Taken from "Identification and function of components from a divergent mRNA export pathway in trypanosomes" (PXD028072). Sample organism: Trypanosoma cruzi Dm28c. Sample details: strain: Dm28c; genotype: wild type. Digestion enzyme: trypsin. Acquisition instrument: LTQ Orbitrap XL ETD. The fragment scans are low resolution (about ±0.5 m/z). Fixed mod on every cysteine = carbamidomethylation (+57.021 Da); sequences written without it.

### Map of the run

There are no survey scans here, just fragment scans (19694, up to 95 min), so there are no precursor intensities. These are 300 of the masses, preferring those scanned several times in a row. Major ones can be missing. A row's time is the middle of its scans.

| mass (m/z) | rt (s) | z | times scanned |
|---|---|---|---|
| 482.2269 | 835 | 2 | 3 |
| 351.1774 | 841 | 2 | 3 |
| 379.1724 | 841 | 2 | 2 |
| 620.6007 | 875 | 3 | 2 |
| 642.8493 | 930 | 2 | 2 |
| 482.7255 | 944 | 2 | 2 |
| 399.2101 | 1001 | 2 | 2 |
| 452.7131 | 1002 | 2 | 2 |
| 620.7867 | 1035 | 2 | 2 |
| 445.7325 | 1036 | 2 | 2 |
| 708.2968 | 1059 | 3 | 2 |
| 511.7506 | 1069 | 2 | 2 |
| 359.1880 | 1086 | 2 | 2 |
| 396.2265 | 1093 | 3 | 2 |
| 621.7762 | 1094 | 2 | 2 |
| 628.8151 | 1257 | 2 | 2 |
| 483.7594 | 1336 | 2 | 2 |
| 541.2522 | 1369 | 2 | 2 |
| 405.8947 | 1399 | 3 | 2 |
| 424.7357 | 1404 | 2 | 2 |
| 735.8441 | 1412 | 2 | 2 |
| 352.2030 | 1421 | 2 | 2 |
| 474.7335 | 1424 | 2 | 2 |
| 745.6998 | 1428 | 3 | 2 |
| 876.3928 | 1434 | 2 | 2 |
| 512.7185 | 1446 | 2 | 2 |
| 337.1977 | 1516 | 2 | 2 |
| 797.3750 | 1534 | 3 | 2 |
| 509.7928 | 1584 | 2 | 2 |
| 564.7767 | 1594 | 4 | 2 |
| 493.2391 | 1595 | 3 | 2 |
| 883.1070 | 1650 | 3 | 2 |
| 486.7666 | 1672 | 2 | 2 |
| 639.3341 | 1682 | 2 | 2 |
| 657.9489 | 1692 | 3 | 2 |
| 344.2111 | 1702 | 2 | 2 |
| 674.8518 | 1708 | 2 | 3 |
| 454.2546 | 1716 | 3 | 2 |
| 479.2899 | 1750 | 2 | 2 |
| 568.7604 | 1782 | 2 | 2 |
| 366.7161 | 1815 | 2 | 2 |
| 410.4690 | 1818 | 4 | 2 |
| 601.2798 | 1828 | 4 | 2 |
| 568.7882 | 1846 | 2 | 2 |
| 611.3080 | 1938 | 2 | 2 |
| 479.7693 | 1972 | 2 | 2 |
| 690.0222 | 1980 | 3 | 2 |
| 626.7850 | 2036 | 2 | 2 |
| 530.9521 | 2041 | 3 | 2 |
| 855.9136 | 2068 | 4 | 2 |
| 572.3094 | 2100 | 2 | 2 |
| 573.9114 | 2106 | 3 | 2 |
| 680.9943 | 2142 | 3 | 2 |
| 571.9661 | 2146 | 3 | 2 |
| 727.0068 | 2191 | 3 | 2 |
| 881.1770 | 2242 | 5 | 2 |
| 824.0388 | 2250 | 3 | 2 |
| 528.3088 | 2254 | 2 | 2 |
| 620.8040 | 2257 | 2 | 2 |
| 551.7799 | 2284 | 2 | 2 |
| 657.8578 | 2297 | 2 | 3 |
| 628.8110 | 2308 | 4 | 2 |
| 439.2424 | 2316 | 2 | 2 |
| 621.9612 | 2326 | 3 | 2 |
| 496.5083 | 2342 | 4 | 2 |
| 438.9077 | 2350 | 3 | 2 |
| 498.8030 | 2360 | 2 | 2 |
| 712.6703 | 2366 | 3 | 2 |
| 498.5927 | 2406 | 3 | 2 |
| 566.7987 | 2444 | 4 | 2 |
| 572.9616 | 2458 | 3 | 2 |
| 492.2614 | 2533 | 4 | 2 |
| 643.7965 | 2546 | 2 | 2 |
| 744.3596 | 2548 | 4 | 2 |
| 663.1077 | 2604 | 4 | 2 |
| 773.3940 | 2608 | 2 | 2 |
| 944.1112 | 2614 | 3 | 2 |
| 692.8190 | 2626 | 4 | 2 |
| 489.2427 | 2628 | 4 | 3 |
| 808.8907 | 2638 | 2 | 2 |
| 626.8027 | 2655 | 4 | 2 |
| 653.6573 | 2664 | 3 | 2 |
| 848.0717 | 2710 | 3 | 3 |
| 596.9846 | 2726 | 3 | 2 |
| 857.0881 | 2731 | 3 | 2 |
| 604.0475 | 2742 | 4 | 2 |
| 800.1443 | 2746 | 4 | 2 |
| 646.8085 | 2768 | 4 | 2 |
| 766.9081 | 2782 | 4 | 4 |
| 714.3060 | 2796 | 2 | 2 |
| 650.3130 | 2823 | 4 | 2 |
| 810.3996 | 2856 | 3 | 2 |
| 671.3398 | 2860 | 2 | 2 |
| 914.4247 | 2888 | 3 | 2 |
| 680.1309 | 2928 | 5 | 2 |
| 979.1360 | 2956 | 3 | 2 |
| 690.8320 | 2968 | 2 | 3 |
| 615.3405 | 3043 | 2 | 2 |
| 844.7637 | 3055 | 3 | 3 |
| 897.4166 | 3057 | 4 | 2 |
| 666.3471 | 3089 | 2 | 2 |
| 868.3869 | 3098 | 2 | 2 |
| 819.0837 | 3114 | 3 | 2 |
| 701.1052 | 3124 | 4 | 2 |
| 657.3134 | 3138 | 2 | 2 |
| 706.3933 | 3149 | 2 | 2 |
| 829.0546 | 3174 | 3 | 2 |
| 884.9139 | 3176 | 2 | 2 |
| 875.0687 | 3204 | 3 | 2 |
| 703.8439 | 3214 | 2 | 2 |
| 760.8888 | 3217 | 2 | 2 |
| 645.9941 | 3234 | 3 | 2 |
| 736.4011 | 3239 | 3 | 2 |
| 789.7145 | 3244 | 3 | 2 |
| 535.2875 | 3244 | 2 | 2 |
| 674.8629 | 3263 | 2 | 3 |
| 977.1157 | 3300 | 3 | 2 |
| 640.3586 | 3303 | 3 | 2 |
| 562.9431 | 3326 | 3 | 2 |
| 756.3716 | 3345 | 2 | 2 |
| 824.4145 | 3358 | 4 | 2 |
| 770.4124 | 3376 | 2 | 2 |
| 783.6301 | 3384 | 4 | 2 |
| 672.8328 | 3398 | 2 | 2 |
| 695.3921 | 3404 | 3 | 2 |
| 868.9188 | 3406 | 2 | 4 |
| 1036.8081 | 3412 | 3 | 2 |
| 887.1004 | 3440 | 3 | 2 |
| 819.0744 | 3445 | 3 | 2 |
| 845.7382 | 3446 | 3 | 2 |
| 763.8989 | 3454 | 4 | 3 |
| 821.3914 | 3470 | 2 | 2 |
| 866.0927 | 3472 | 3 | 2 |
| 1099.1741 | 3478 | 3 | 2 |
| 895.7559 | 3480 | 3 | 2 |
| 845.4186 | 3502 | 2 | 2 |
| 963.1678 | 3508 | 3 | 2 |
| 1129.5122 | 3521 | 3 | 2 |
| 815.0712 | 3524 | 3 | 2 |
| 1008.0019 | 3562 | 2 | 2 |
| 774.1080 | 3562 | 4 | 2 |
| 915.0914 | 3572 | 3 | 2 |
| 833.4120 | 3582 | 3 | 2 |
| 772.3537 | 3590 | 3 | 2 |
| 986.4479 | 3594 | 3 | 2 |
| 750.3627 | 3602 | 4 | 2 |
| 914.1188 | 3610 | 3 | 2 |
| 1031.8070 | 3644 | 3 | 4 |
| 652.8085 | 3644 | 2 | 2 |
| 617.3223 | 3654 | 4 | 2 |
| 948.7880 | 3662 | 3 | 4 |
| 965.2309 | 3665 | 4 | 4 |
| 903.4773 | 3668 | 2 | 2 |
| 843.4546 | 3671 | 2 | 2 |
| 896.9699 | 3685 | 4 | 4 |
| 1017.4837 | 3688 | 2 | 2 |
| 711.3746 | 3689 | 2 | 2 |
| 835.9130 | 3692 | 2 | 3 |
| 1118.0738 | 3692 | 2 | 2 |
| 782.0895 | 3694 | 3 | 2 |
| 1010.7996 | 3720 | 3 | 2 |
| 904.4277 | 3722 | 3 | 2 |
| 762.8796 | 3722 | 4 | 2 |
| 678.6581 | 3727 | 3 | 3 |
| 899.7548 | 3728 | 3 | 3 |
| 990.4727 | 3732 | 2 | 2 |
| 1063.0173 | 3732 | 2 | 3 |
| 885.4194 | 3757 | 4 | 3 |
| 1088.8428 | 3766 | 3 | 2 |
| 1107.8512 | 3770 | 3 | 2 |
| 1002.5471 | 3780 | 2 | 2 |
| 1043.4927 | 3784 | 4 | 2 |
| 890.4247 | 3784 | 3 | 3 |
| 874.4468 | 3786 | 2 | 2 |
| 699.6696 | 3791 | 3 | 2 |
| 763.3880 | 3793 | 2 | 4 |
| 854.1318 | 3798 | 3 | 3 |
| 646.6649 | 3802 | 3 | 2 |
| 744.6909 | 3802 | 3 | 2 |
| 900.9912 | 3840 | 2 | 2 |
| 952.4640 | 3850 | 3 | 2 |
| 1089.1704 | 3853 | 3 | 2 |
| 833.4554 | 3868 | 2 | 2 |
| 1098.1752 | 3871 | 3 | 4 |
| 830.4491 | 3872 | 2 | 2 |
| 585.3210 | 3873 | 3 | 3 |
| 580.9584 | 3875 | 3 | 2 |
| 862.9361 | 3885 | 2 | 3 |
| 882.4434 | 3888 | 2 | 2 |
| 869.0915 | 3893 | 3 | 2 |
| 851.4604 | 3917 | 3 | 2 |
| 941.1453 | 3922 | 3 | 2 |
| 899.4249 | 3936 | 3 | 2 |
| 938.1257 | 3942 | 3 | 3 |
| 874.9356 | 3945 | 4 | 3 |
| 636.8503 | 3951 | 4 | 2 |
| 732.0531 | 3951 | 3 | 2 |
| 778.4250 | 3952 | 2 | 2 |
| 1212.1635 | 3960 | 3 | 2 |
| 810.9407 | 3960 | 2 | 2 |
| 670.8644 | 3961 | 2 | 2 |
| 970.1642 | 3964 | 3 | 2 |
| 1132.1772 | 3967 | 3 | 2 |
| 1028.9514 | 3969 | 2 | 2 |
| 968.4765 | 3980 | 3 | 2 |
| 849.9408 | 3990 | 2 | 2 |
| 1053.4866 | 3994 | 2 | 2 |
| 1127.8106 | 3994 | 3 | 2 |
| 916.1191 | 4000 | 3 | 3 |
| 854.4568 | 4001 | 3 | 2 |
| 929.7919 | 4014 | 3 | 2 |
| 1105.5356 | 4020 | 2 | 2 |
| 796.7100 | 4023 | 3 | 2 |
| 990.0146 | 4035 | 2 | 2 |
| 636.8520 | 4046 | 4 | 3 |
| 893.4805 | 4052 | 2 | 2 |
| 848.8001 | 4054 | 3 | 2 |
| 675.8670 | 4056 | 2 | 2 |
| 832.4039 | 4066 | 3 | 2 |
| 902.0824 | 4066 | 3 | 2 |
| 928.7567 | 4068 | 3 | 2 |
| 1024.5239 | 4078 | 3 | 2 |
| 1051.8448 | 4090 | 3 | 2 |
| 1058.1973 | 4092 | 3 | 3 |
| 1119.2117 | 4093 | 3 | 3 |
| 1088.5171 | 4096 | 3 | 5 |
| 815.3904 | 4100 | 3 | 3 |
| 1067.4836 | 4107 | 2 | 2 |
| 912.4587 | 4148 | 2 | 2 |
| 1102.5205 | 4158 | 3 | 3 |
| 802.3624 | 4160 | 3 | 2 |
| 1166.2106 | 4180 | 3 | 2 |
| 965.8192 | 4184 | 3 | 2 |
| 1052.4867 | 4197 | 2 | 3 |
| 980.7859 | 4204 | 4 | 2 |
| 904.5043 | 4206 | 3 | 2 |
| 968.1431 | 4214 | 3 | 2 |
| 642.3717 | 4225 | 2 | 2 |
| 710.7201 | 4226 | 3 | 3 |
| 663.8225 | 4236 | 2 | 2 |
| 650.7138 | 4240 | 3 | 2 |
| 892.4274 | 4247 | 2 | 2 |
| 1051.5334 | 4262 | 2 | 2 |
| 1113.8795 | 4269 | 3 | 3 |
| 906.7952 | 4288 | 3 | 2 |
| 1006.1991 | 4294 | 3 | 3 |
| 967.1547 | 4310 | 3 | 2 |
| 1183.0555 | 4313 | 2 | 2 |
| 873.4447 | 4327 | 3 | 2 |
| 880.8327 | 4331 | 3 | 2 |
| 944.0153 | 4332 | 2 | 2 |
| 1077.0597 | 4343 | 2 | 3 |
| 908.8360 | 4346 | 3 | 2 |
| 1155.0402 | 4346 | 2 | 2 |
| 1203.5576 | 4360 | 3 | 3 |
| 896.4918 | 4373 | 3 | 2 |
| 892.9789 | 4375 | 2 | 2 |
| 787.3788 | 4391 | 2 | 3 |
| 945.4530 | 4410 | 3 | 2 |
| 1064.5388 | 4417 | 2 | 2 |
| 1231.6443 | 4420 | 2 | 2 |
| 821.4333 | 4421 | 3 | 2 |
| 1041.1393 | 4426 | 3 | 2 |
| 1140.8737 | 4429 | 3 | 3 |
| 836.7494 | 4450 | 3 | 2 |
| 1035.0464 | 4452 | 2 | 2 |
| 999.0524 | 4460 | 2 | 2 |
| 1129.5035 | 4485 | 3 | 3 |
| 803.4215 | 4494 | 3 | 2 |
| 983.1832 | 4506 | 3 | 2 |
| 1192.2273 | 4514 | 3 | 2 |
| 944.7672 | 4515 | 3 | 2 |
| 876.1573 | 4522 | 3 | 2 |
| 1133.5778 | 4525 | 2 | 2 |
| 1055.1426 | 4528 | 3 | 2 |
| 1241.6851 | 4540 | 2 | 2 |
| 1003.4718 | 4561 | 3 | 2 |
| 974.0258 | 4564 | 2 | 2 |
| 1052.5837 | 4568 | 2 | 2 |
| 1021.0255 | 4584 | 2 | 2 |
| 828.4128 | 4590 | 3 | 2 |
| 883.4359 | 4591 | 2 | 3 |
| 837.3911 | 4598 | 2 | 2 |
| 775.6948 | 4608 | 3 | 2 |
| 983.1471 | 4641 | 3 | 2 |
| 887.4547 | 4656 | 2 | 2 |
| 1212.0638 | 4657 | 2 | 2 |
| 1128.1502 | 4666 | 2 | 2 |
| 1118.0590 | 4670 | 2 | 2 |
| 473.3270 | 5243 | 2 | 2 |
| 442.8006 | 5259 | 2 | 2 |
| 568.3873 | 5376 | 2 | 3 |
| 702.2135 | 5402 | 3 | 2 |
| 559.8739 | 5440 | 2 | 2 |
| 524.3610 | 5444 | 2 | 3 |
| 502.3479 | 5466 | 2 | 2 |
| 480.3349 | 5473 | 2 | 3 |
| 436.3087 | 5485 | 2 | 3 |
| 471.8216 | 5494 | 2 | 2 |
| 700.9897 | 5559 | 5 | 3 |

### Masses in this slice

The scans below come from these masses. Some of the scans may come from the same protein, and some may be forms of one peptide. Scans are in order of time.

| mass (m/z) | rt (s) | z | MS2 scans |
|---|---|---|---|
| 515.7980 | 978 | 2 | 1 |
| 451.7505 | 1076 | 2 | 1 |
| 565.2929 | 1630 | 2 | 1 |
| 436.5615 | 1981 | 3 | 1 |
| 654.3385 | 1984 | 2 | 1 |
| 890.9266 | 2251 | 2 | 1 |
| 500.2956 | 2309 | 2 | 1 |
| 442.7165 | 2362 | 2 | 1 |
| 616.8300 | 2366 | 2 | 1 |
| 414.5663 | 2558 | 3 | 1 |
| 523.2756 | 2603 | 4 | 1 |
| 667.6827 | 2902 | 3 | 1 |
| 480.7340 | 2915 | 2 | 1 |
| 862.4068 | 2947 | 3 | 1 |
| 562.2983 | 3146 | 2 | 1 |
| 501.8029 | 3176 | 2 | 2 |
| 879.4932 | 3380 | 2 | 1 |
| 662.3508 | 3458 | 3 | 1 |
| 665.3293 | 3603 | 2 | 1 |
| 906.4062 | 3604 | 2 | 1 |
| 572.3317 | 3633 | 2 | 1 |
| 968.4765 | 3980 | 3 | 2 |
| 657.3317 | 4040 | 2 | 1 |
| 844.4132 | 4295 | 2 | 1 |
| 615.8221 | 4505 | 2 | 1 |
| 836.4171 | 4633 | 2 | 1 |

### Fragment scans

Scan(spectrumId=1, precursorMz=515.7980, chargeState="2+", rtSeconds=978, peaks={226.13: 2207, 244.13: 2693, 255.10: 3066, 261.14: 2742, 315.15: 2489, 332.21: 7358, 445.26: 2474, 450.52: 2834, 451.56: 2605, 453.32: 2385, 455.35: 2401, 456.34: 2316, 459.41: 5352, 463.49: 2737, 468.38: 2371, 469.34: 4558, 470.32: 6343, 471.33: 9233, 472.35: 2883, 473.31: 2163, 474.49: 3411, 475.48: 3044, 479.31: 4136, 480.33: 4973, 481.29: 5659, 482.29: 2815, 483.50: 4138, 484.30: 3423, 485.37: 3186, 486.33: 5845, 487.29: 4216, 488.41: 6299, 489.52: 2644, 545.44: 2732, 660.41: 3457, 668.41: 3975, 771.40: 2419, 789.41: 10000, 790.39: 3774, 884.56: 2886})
Possible identities:
  LKEDAAQKK: confident, 99%
From: Uncharacterized protein (TCDM_04545, V5B0R0)
Peaks accounted for:
y4	474.49
y5	545.44
y6	660.41
y7	789.41
y8 2+	459.41
b4	486.33
b8	884.56
y7-H2O	771.40
y8-H2O 2+	450.52
b4-H2O	468.38
y7 M+1	790.39

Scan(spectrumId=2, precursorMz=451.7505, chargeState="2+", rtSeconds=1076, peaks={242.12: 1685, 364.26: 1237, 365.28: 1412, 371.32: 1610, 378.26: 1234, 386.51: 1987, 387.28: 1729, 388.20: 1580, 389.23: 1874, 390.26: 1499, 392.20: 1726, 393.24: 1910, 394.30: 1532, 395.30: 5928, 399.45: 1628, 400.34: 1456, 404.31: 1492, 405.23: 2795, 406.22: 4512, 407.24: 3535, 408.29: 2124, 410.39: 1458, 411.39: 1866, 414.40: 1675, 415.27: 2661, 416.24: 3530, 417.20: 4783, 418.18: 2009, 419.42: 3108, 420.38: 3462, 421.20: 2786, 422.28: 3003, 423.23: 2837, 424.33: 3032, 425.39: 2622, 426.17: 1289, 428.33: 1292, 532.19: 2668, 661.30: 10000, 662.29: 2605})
Relative to scan 1, this peptide measures about 128.10 Da lighter. Shifted by that mass, divided by the ion's charge: scan 1's y5 to 417.20 (y4 here), y6 to 532.19 (y5 here), y7 to 661.30 (y6 here), y8 2+ to 395.30 (y7 2+ here).
Possible identities:
  LKEDAAQK: likely, 75%
  anything else: unlikely, 25%
From: Uncharacterized protein (TCDM_04545, V5B0R0), if the peptide is right
Peaks accounted for:
y4	417.20
y5	532.19
y6	661.30
y7 2+	395.30
b2	242.12
b3	371.32
y6 M+1	662.29

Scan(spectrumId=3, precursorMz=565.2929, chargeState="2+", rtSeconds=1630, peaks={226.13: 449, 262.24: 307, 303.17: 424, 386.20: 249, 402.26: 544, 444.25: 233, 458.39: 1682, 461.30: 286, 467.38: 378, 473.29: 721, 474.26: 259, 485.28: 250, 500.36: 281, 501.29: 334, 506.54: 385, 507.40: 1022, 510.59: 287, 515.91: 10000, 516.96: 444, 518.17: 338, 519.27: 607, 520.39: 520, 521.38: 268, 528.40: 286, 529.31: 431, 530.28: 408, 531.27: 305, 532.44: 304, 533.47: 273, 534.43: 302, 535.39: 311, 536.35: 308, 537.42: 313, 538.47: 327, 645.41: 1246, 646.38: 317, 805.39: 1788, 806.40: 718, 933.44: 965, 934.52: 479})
Possible identities:
  VPQCTAAVQR: confident, 99%
From: Uncharacterized protein (TCDM_04545, V5B0R0)
Peaks accounted for:
y2	303.17
y3	402.26
y4	473.29
y6	645.41
y7	805.39
y8	933.44
y9 2+	515.91
b4	485.28
y8-H2O 2+	458.39
y4 M+1	474.26
y6 M+1	646.38
y7 M+1	806.40
y8 M+1	934.52

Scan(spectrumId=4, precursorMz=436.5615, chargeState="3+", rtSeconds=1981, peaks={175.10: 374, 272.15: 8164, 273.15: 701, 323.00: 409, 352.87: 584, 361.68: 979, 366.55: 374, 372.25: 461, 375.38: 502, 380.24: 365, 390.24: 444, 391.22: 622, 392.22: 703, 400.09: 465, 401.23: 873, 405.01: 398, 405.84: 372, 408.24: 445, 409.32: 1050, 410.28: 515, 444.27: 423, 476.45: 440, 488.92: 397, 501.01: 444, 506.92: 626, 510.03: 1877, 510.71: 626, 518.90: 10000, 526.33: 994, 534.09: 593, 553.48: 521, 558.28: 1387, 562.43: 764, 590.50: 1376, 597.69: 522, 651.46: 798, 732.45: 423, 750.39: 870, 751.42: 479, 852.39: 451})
Possible identities:
  LAEHLSVNGDPR: confident, 99%
From: Uncharacterized protein (TCDM_04545, V5B0R0)
Peaks accounted for:
y1	175.10
y2	272.15
y4	444.27
y5	558.28
y10 2+	562.43
b6	651.46
b7	750.39
b10 2+	518.90
b7-H2O	732.45
b10-H2O 2+	510.03
b7 M+1	751.42

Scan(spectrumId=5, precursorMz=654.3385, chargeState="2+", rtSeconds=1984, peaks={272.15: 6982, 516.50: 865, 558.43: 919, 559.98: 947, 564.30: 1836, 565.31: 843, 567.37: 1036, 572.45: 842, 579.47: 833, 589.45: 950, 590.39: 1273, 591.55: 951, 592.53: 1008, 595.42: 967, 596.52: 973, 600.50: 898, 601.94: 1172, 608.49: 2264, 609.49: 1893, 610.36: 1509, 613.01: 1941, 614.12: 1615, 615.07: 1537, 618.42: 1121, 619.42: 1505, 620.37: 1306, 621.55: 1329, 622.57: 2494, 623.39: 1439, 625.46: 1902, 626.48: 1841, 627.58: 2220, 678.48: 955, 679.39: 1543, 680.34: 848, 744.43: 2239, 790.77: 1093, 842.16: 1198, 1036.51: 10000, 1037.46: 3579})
Possible identities:
  LAEHLSVNGDPR: probable, 90%
From: Uncharacterized protein (TCDM_04545, V5B0R0)
Peaks accounted for:
y2	272.15
y5	558.43
y7	744.43
b5	564.30
b10	1036.51
b5 M+1	565.31
b10 M+1	1037.46

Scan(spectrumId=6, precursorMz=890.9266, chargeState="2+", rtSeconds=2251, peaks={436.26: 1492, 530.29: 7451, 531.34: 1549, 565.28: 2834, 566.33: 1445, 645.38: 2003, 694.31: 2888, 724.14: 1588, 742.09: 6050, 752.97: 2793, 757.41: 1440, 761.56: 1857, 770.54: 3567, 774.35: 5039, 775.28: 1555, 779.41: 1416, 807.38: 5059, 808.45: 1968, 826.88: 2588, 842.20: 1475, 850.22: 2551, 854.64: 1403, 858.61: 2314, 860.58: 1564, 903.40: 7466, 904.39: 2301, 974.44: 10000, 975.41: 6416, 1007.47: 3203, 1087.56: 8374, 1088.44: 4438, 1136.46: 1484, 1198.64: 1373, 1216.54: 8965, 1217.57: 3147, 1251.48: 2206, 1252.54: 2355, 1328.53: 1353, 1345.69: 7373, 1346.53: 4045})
Possible identities:
  AGIGHEELAEEDNLQR: confident, 99%
From: Uncharacterized protein (TCDM_04545, V5B0R0)
Peaks accounted for:
y4	530.29
y5	645.38
y6	774.35
y7	903.40
y8	974.44
y9	1087.56
y10	1216.54
y11	1345.69
y12 2+	742.09
y13 2+	770.54
y14 2+	826.88
b5	436.26
b6	565.28
b7	694.31
b8	807.38
b10	1007.47
b11	1136.46
b12	1251.48
y6-NH3	757.41
y10-H2O	1198.64
y11-NH3	1328.53
y13-H2O 2+	761.56
a8	779.41
y4 M+1	531.34
y6 M+1	775.28
b8 M+1	808.45
y7 M+1	904.39
y8 M+1	975.41
y9 M+1	1088.44
y10 M+1	1217.57
y11 M+1	1346.53

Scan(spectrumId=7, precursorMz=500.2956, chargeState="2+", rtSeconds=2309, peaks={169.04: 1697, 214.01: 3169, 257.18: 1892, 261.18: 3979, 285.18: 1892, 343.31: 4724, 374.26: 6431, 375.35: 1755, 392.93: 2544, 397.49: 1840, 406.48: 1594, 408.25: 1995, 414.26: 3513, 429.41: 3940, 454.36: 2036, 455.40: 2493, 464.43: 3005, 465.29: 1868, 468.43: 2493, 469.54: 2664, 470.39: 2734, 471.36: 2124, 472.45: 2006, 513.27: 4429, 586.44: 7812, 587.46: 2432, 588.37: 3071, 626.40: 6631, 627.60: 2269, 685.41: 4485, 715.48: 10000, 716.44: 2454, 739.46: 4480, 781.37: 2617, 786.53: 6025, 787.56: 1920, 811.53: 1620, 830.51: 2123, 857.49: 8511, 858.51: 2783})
Possible identities:
  AAAAEVILNK: confident, 99%
From: Uncharacterized protein (TCDM_04545, V5B0R0)
Peaks accounted for:
y2	261.18
y3	374.26
y5	586.44
y6	715.48
y7	786.53
y8	857.49
y8 2+	429.41
b3	214.01
b4	285.18
b5	414.26
b6	513.27
b7	626.40
b8	739.46
y4-NH3	470.39
a4	257.18
y3 M+1	375.35
y5 M+1	587.46
y6 M+1	716.44
y7 M+1	787.56
y8 M+1	858.51

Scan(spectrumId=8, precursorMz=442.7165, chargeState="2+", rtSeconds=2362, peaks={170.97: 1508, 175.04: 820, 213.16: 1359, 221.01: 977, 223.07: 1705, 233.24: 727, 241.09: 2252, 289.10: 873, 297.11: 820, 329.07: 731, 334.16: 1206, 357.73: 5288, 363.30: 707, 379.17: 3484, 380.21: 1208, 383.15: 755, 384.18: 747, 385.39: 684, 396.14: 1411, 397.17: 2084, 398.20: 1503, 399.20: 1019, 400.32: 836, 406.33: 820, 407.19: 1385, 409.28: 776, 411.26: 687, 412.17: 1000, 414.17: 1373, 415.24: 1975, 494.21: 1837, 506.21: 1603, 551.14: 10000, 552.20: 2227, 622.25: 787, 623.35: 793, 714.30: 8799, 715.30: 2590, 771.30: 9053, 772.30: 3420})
Possible identities:
  IGYGDGFR: confident, 99%
From: Putative ADP-ribosylation factor (C3747_192g29, A0A2V2UQG0)
Peaks accounted for:
y1	175.04
y3	379.17
y4	494.21
y5	551.14
y6	714.30
y6 2+	357.73
y7	771.30
b2	170.97
b3	334.16
b5	506.21
a4	363.30
y3 M+1	380.21
y5 M+1	552.20
y6 M+1	715.30
y7 M+1	772.30

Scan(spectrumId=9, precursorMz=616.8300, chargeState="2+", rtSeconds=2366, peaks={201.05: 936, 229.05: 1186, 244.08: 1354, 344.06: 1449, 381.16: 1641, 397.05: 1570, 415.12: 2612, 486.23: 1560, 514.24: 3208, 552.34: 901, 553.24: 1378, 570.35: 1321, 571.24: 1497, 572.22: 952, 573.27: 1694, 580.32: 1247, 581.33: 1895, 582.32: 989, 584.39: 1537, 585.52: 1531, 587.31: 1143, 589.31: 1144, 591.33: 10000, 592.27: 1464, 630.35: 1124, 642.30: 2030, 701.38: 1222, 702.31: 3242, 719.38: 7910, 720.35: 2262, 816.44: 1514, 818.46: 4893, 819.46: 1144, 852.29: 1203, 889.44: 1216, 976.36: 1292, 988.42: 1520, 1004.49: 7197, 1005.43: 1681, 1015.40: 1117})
Possible identities:
  VEDAVQPIYAK: confident, 99%
From: Nucleoporin NSP1-like C-terminal domain-containing protein (TCDM_10094, V5BCW4)
Peaks accounted for:
y3	381.16
y5	591.33
y6	719.38
y7	818.46
y8	889.44
y9	1004.49
b2	229.05
b3	344.06
b4	415.12
b5	514.24
b6	642.30
b8	852.29
b9	1015.40
y5-H2O	573.27
y6-H2O	701.38
y6-NH3	702.31
b4-H2O	397.05
a5	486.23
a2 or y2-NH3	201.05
y5 M+1	592.27
y6 M+1	720.35
y7 M+1	819.46
y9 M+1	1005.43

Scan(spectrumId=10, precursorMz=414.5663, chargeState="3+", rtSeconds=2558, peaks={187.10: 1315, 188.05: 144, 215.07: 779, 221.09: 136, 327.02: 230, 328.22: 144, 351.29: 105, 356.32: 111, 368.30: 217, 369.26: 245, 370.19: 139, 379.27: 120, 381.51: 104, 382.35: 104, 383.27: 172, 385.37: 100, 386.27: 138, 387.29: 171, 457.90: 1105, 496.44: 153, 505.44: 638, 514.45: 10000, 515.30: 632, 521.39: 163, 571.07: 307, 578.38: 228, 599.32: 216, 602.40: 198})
Possible identities:
  TLLTTLSEAHR: confident, 99%
From: Uncharacterized protein (TCDM_04545, V5B0R0)
Peaks accounted for:
y5	599.32
y8 2+	457.90
y9 2+	514.45
y10 2+	571.07
b2	215.07
y9-H2O 2+	505.44
a2	187.10

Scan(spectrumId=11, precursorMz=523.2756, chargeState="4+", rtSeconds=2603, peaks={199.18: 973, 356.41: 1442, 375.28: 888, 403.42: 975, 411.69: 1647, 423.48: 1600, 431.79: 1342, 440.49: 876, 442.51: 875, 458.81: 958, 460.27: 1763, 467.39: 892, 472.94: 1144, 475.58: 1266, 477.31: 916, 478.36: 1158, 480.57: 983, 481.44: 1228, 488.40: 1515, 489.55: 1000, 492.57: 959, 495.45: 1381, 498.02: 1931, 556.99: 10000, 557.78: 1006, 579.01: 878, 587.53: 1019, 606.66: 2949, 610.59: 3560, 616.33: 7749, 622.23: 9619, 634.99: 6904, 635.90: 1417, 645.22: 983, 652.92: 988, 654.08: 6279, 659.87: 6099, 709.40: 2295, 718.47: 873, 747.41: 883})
Possible identities:
  LLEHSNQGVVEHCVLSIR: confident, 99%
From: Uncharacterized protein (TCDM_04545, V5B0R0)
Peaks accounted for:
y3	375.28
y4	488.40
y5	587.53
y6	747.41
y9 2+	556.99
y10 2+	606.66
y11 2+	634.99
y16 3+	622.23
y17 3+	659.87
b3	356.41
b8 2+	440.49

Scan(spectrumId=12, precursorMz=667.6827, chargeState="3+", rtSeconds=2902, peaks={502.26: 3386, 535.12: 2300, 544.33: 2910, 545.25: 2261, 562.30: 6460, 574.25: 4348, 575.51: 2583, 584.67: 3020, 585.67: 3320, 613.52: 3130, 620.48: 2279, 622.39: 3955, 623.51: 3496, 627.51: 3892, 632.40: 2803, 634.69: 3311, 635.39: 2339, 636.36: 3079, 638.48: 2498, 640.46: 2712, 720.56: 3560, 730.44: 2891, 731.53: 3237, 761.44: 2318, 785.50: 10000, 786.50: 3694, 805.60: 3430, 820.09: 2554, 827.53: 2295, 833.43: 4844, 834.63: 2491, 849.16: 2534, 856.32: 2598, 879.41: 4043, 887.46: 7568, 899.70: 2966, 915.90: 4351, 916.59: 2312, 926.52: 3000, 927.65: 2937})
Possible identities:
  AVSEEHLIAAM[+15.9949]GLTGLSTGK: probable, 90%
From: Putative ADP-ribosylation factor (C3747_192g29, A0A2V2UQG0)
Peaks accounted for:
y6	562.30
y9	833.43
y18 2+	915.90
b8	879.41
b11 2+	584.67
b12 2+	613.52
b14 2+	720.56
b16 2+	805.60
b17 2+	849.16
b18 2+	899.70
y6-H2O	544.33
y9 M+1	834.63

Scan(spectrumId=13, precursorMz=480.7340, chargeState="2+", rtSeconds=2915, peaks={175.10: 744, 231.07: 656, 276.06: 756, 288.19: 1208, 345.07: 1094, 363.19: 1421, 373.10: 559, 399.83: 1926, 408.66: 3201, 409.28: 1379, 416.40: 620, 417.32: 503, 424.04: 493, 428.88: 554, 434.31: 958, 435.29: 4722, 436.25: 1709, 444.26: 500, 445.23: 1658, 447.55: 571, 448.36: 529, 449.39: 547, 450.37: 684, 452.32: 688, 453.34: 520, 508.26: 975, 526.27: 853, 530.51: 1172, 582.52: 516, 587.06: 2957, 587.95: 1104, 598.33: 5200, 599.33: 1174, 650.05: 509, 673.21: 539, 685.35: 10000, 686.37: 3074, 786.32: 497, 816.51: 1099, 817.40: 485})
Possible identities:
  SGMSYFLR: confident, 99%
From: Uncharacterized protein (TCDM_04545, V5B0R0)
Peaks accounted for:
y1	175.10
y2	288.19
y3	435.29
y4	598.33
y5	685.35
y6	816.51
y6 2+	408.66
b3	276.06
b4	363.19
b5	526.27
b6	673.21
b7	786.32
y6-H2O 2+	399.83
b4-H2O	345.07
b5-H2O	508.26
y3 M+1	436.25
y4 M+1	599.33
y5 M+1	686.37
y6 M+1	817.40

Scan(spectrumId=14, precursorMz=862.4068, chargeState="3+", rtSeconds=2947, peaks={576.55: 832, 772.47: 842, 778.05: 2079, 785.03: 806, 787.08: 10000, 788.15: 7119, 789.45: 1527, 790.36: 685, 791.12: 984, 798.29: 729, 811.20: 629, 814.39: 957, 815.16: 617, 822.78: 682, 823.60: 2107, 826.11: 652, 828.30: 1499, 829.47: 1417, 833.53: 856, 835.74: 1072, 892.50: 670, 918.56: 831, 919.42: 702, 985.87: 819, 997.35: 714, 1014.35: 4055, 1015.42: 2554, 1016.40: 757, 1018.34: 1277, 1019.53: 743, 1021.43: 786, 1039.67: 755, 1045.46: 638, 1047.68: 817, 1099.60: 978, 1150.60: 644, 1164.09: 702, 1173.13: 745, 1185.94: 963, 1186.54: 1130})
Possible identities: no peptide assigned

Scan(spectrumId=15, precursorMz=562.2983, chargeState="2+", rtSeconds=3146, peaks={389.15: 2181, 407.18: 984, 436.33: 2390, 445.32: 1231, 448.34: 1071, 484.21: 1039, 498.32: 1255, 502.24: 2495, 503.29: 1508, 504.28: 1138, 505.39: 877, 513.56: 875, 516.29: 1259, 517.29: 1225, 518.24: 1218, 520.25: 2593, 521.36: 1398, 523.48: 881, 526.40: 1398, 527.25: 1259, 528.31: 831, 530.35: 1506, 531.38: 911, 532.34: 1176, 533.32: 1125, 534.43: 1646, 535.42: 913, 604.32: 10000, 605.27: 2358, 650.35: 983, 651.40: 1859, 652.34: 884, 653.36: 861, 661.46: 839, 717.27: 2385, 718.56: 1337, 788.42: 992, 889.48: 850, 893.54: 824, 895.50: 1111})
Possible identities:
  SFTALGPAFGR: probable, 90%
From: UDP-GlcNAc:polypeptide N-acetylglucosaminyltransferase (TCDM_06009, V5BHI1)
Peaks accounted for:
y6	604.32
y7	717.27
y8	788.42
y9	889.48
y9 2+	445.32
b4	407.18
b5	520.25
b4-H2O	389.15
b5-H2O	502.24
y6 M+1	605.27

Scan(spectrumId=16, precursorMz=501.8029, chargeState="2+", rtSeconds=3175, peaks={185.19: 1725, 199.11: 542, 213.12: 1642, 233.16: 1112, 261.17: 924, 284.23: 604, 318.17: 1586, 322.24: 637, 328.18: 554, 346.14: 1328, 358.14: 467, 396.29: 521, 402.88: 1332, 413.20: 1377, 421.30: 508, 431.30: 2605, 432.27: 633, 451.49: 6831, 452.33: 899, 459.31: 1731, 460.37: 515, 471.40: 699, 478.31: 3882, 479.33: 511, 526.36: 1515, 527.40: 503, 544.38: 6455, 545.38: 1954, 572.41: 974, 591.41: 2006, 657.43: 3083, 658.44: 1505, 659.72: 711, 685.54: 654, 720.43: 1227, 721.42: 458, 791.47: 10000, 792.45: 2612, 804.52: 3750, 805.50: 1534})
Possible identities:
  TPFIILGNK: confident, 99%
From: Putative ADP-ribosylation factor (C3747_192g29, A0A2V2UQG0)
Peaks accounted for:
y2	261.17
y4	431.30
y5	544.38
y6	657.43
y7	804.52
y7 2+	402.88
y8 2+	451.49
b2	199.11
b3	346.14
b4	459.31
b5	572.41
b6	685.54
y5-H2O	526.36
b3-H2O	328.18
y3 or a3	318.17
y4 M+1	432.27
b4 M+1	460.37
y5 M+1	545.38
y6 M+1	658.44
y7 M+1	805.50

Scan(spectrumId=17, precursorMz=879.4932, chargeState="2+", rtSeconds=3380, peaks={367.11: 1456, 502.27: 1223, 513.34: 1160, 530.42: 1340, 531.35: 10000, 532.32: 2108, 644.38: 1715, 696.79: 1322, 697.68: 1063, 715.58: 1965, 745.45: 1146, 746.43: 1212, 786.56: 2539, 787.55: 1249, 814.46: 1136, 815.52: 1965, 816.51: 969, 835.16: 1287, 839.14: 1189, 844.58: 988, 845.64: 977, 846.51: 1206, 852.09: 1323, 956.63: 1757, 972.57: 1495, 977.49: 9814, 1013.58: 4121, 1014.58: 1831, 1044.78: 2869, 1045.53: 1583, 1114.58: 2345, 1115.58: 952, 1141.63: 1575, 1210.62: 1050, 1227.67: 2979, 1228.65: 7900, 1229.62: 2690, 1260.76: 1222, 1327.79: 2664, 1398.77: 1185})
Possible identities:
  YPVAVSQGGIAAIPSLSK: confident, 99%
From: poly(A)-specific ribonuclease (TCDM_08618, V5B7G1)
Peaks accounted for:
y5	531.35
y6	644.38
y7	715.58
y8	786.56
y10	956.63
y11	1013.58
y12	1141.63
y13	1228.65
y14	1327.79
y15	1398.77
b5	530.42
b7	745.45
b10	972.57
b12	1114.58
b13	1227.67
a5	502.27
y5-H2O or b5-NH3	513.34
b13-NH3 or y13-H2O	1210.62
y5 M+1	532.32
y8 M+1	787.55
y11 M+1	1014.58
b12 M+1	1115.58
y13 M+1	1229.62

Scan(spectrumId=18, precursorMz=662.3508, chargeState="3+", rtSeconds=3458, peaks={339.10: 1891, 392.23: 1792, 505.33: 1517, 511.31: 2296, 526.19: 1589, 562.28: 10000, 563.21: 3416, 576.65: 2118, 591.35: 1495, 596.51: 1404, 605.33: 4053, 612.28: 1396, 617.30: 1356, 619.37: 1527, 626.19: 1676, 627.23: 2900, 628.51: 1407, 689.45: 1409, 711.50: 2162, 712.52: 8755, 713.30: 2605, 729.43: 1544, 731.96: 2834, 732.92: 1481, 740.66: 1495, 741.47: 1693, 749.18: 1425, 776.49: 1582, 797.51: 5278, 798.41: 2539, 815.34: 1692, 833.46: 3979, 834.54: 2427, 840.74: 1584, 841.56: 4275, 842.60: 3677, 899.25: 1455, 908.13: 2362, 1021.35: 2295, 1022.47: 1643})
Against scan 12, this peptide measures about 16.00 Da lighter. Recurring here: scan 12's y6 and y9. Shifted by that mass, divided by the ion's charge: scan 12's b12 2+ to 605.33, b14 2+ to 712.52, b16 2+ to 797.51, y18 2+ to 908.13.
Possible identities:
  AVSEEHLIAAMGLTGLSTGK: probable, 90%
From: Putative ADP-ribosylation factor (C3747_192g29, A0A2V2UQG0)
Peaks accounted for:
y4	392.23
y5	505.33
y6	562.28
y8	776.49
y9	833.46
y18 2+	908.13
b10	1021.35
b10 2+	511.31
b12 2+	605.33
b14 2+	712.52
b16 2+	797.51
b12-H2O 2+	596.51
b15-H2O 2+	731.96
b11 2+ or y17 3+	576.65
y6 M+1	563.21
y9 M+1	834.54
b10 M+1	1022.47

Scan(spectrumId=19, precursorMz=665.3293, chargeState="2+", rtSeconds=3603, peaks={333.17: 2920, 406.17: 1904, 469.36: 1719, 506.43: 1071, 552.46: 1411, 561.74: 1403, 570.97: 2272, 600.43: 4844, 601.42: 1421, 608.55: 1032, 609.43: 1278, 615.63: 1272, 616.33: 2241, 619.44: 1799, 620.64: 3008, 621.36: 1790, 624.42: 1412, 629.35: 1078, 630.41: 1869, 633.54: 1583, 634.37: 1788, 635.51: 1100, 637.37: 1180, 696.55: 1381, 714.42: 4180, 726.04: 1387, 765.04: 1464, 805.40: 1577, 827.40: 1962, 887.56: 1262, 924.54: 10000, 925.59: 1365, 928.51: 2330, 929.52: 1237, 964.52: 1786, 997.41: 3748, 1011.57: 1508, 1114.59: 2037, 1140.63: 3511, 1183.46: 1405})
Possible identities:
  [+42.0106]-M[+15.9949]ESPINPAVWK: confident, 99%
From: Uncharacterized protein (TCDM_04545, V5B0R0)
Peaks accounted for:
y2	333.17
y5	600.43
y6	714.42
y8	924.54
y9	1011.57
y9 2+	506.43
y10	1140.63
y10 2+	570.97
b3	406.17
b5	616.33
b7	827.40
b9	997.41
b10	1183.46
y5 M+1	601.42
y8 M+1	925.59

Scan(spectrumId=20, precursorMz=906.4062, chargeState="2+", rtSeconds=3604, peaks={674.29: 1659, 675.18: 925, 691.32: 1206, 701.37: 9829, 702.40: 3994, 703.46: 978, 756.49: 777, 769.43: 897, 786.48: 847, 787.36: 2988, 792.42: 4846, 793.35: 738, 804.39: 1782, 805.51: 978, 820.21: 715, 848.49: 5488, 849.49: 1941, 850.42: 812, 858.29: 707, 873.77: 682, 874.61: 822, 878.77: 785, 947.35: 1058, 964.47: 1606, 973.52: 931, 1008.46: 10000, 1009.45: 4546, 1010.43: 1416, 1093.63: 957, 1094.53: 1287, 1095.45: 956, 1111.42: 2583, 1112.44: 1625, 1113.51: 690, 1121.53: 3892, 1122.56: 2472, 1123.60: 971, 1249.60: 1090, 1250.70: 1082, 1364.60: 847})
Possible identities:
  DANFDGAICFPSDNIR: probable, 90%
From: UDP-GlcNAc:polypeptide N-acetylglucosaminyltransferase (TCDM_06009, V5BHI1)
Peaks accounted for:
y6	701.37
y7	848.49
y8	1008.46
y9	1121.53
y11	1249.60
y12	1364.60
y13 2+	756.49
b7	691.32
b8	804.39
b9	964.47
b10	1111.42
b7-NH3	674.29
b8-NH3	787.36
b9-NH3	947.35
b7-NH3 M+1	675.18
y6 M+1	702.40
b8 M+1	805.51
y7 M+1	849.49
y8 M+1	1009.45
b10 M+1	1112.44
y9 M+1	1122.56
y11 M+1	1250.70

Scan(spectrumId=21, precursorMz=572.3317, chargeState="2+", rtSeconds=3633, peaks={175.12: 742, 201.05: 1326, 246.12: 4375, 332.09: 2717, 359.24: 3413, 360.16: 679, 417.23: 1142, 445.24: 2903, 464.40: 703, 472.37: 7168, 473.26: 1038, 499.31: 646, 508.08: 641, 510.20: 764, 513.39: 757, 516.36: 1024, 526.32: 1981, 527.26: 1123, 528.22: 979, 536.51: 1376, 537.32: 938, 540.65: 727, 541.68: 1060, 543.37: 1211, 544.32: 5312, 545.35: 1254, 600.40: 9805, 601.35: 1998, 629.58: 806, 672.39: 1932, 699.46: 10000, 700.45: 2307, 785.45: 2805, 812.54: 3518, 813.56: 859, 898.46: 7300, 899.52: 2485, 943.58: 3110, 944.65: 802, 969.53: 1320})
Possible identities:
  AEMLVQLLAR: confident, 99%
From: Uncharacterized protein (TCDM_04545, V5B0R0)
Peaks accounted for:
y1	175.12
y2	246.12
y3	359.24
y4	472.37
y5	600.40
y6	699.46
y7	812.54
y8	943.58
b2	201.05
b3	332.09
b4	445.24
b5	544.32
b6	672.39
b7	785.45
b8	898.46
b9	969.53
b5-H2O	526.32
a4	417.23
y3 M+1	360.16
y4 M+1	473.26
b5 M+1	545.35
y5 M+1	601.35
y6 M+1	700.45
y7 M+1	813.56
b8 M+1	899.52
y8 M+1	944.65

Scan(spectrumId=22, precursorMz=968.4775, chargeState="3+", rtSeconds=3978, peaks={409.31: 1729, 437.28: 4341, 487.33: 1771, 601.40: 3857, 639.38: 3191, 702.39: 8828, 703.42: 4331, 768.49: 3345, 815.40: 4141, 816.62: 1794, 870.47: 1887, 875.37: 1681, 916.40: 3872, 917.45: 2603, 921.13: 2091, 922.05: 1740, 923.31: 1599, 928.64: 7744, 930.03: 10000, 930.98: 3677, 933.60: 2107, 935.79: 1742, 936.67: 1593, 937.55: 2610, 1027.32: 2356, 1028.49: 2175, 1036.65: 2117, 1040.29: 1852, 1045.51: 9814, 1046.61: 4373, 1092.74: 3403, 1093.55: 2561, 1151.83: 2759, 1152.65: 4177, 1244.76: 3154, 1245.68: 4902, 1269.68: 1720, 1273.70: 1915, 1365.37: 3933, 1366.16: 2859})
Possible identities:
  GGGNATQASMLSNEELANIETLTNAQLR: probable, 90%
From: Proteasome regulatory ATPase subunit 2 (TCDM_02541, V5B5X6)
Peaks accounted for:
y4	487.33
y5	601.40
y6	702.39
y7	815.40
y8	916.40
y9	1045.51
b10	875.37
b19 2+	930.03
b23 2+	1151.83
b25 2+	1244.76
b27 2+	1365.37
b19-H2O 2+	921.13
b22-H2O 2+	1092.74
y6 M+1	703.42
y8 M+1	917.45
y9 M+1	1046.61

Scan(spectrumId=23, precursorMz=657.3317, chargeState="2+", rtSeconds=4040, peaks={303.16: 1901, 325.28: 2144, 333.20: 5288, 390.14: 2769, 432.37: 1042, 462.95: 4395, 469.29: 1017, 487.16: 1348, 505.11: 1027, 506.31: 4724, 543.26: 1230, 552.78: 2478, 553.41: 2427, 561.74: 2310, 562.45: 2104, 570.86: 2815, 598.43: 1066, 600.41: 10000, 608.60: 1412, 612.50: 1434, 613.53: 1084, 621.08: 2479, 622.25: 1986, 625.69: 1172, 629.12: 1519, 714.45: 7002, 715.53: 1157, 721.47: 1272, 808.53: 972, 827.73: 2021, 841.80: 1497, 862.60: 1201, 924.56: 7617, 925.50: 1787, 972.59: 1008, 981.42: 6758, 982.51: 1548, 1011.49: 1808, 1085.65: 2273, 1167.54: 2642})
Against scan 19, this peptide measures about 16.00 Da lighter. Shared peaks include scan 19's y2, y5, y6, y8, y9, y9 2+ and y10 2+. Moved by the same mass: that scan's b3 to 390.14, b9 to 981.42, b10 to 1167.54.
Possible identities:
  [+42.0106]-MESPINPAVWK: confident, 99%
From: Uncharacterized protein (TCDM_04545, V5B0R0)
Peaks accounted for:
y2	333.20
y3	432.37
y5	600.41
y6	714.45
y8	924.56
y8 2+	462.95
y9	1011.49
y9 2+	506.31
y10 2+	570.86
b2	303.16
b3	390.14
b4	487.16
b9	981.42
b10	1167.54
b4-H2O	469.29
y6 M+1	715.53
y8 M+1	925.50
b9 M+1	982.51

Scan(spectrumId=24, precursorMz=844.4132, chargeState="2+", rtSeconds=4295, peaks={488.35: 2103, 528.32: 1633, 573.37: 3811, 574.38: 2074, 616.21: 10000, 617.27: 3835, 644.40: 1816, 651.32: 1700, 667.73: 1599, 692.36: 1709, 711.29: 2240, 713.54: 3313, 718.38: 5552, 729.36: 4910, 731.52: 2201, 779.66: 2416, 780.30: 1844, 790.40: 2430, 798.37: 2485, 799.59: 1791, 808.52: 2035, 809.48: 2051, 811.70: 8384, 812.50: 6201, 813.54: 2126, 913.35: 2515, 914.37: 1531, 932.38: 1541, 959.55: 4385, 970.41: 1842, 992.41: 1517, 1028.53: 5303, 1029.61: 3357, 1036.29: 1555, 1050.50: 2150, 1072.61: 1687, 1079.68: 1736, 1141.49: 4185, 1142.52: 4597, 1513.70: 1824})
Possible identities:
  [-17.0265]-QELDM[+15.9949]LLQTEELAR: confident, 99%
From: Putative ADP-ribosylation factor (C3747_192g29, A0A2V2UQG0)
Peaks accounted for:
y4	488.35
y6	718.38
y8	959.55
y9	1072.61
b5	616.21
b6	729.36
b8	970.41
b13	1513.70
b6-H2O	711.29

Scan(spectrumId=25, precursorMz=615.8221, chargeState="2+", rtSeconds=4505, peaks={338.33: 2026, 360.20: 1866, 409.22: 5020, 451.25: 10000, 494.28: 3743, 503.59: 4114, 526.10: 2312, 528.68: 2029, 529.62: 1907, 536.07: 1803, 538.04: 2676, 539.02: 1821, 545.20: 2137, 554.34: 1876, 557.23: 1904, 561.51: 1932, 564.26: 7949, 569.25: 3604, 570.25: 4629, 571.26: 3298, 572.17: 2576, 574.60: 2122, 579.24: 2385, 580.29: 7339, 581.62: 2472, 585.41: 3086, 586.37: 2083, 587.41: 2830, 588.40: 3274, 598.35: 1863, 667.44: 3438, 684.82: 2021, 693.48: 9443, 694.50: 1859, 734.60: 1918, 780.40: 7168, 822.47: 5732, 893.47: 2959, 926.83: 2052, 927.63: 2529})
Possible identities:
  [-17.0265]-QLIAEEIFER: confident, 99%
From: Dynein heavy chain (TCDM_02755, V5B585)
Peaks accounted for:
y3	451.25
y4	564.26
y5	693.48
y6	822.47
y7	893.47
b3	338.33
b4	409.22
b6	667.44
b7	780.40
b8	927.63
y5 M+1	694.50

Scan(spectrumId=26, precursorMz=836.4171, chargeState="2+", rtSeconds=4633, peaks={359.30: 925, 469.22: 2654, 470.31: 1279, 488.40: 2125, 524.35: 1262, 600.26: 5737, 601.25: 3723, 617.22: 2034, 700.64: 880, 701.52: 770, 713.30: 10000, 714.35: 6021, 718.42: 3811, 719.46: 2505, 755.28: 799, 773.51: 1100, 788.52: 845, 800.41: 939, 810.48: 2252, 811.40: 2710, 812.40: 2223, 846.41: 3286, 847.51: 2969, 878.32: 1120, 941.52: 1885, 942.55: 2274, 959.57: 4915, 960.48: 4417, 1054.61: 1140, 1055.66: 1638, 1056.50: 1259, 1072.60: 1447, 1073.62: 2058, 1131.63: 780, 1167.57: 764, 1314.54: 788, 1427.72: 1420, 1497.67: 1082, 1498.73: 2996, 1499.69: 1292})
Relative to scan 24, the neutral mass is about 15.99 Da lighter. Shared peaks include scan 24's y4, y6, y8 and y9. Shifted by that mass: scan 24's b5 to 600.26, b6 to 713.30, b13 to 1497.67.
Possible identities:
  [-17.0265]-QELDMLLQTEELAR: confident, 99%
From: Putative ADP-ribosylation factor (C3747_192g29, A0A2V2UQG0)
Peaks accounted for:
y3	359.30
y4	488.40
y5	617.22
y6	718.42
y7	846.41
y8	959.57
y9	1072.60
b4	469.22
b5	600.26
b6	713.30
b13	1497.67
y8-H2O	941.52
y8-NH3	942.55
y9-H2O	1054.61
b10-NH3	1167.57
b9 or y9-NH3	1055.66
b6 M+1	714.35

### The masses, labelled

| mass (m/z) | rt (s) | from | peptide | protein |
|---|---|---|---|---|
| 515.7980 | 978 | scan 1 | LKEDAAQKK | Uncharacterized protein (V5B0R0) |
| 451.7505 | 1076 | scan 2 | LKEDAAQK (uncertain) | Uncharacterized protein (V5B0R0), if the peptide is right |
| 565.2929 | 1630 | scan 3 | VPQCTAAVQR | Uncharacterized protein (V5B0R0) |
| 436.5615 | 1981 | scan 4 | LAEHLSVNGDPR | Uncharacterized protein (V5B0R0) |
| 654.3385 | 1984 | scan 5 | LAEHLSVNGDPR | Uncharacterized protein (V5B0R0) |
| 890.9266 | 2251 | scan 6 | AGIGHEELAEEDNLQR | Uncharacterized protein (V5B0R0) |
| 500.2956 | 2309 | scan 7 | AAAAEVILNK | Uncharacterized protein (V5B0R0) |
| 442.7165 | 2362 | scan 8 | IGYGDGFR | Putative ADP-ribosylation factor (A0A2V2UQG0) |
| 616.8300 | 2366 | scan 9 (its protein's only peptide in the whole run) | VEDAVQPIYAK | Nucleoporin NSP1-like C-terminal domain-containing protein (V5BCW4) (rests on one peptide) |
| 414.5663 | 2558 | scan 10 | TLLTTLSEAHR | Uncharacterized protein (V5B0R0) |
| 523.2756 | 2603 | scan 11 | LLEHSNQGVVEHCVLSIR | Uncharacterized protein (V5B0R0) |
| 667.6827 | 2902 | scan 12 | AVSEEHLIAAM[+15.9949]GLTGLSTGK | Putative ADP-ribosylation factor (A0A2V2UQG0) |
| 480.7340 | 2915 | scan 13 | SGMSYFLR | Uncharacterized protein (V5B0R0) |
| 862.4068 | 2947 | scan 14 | unknown | - |
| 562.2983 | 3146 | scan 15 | SFTALGPAFGR | UDP-GlcNAc:polypeptide N-acetylglucosaminyltransferase (V5BHI1) |
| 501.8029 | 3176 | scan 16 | TPFIILGNK | Putative ADP-ribosylation factor (A0A2V2UQG0) |
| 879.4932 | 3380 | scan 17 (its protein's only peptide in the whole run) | YPVAVSQGGIAAIPSLSK | poly(A)-specific ribonuclease (V5B7G1) (rests on one peptide) |
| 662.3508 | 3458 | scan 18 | AVSEEHLIAAMGLTGLSTGK | Putative ADP-ribosylation factor (A0A2V2UQG0) |
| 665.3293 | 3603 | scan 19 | [+42.0106]-M[+15.9949]ESPINPAVWK | Uncharacterized protein (V5B0R0) |
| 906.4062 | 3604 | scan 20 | DANFDGAICFPSDNIR | UDP-GlcNAc:polypeptide N-acetylglucosaminyltransferase (V5BHI1) |
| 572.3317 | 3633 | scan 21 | AEMLVQLLAR | Uncharacterized protein (V5B0R0) |
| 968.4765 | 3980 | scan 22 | GGGNATQASMLSNEELANIETLTNAQLR | Proteasome regulatory ATPase subunit 2 (V5B5X6) |
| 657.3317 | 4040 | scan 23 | [+42.0106]-MESPINPAVWK | Uncharacterized protein (V5B0R0) |
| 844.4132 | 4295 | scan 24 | [-17.0265]-QELDM[+15.9949]LLQTEELAR | Putative ADP-ribosylation factor (A0A2V2UQG0) |
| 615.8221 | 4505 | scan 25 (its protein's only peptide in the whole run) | [-17.0265]-QLIAEEIFER | Dynein heavy chain (V5B585) (rests on one peptide) |
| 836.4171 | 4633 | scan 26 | [-17.0265]-QELDMLLQTEELAR | Putative ADP-ribosylation factor (A0A2V2UQG0) |

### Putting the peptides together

- Scans 1, 3, 4, 5, 6, 7, 10, 11, 13, 19, 21 and 23: 10 peptides of Uncharacterized protein (TCDM_04545, V5B0R0). These scans cover residues 1-11, 57-75, 134-144, 235-260, 265-292 and 343-362 of its 412 residues. Scan 2 may belong here too.
- Scans 8, 12, 16, 18, 24 and 26: 4 peptides of Putative ADP-ribosylation factor (C3747_192g29, A0A2V2UQG0). These scans cover residues 108-130, 136-155 and 178-185 of its 194 residues.
- Scans 15 and 20: 2 peptides of UDP-GlcNAc:polypeptide N-acetylglucosaminyltransferase (TCDM_06009, V5BHI1). These scans cover residues 426-441 and 447-457 of its 723 residues.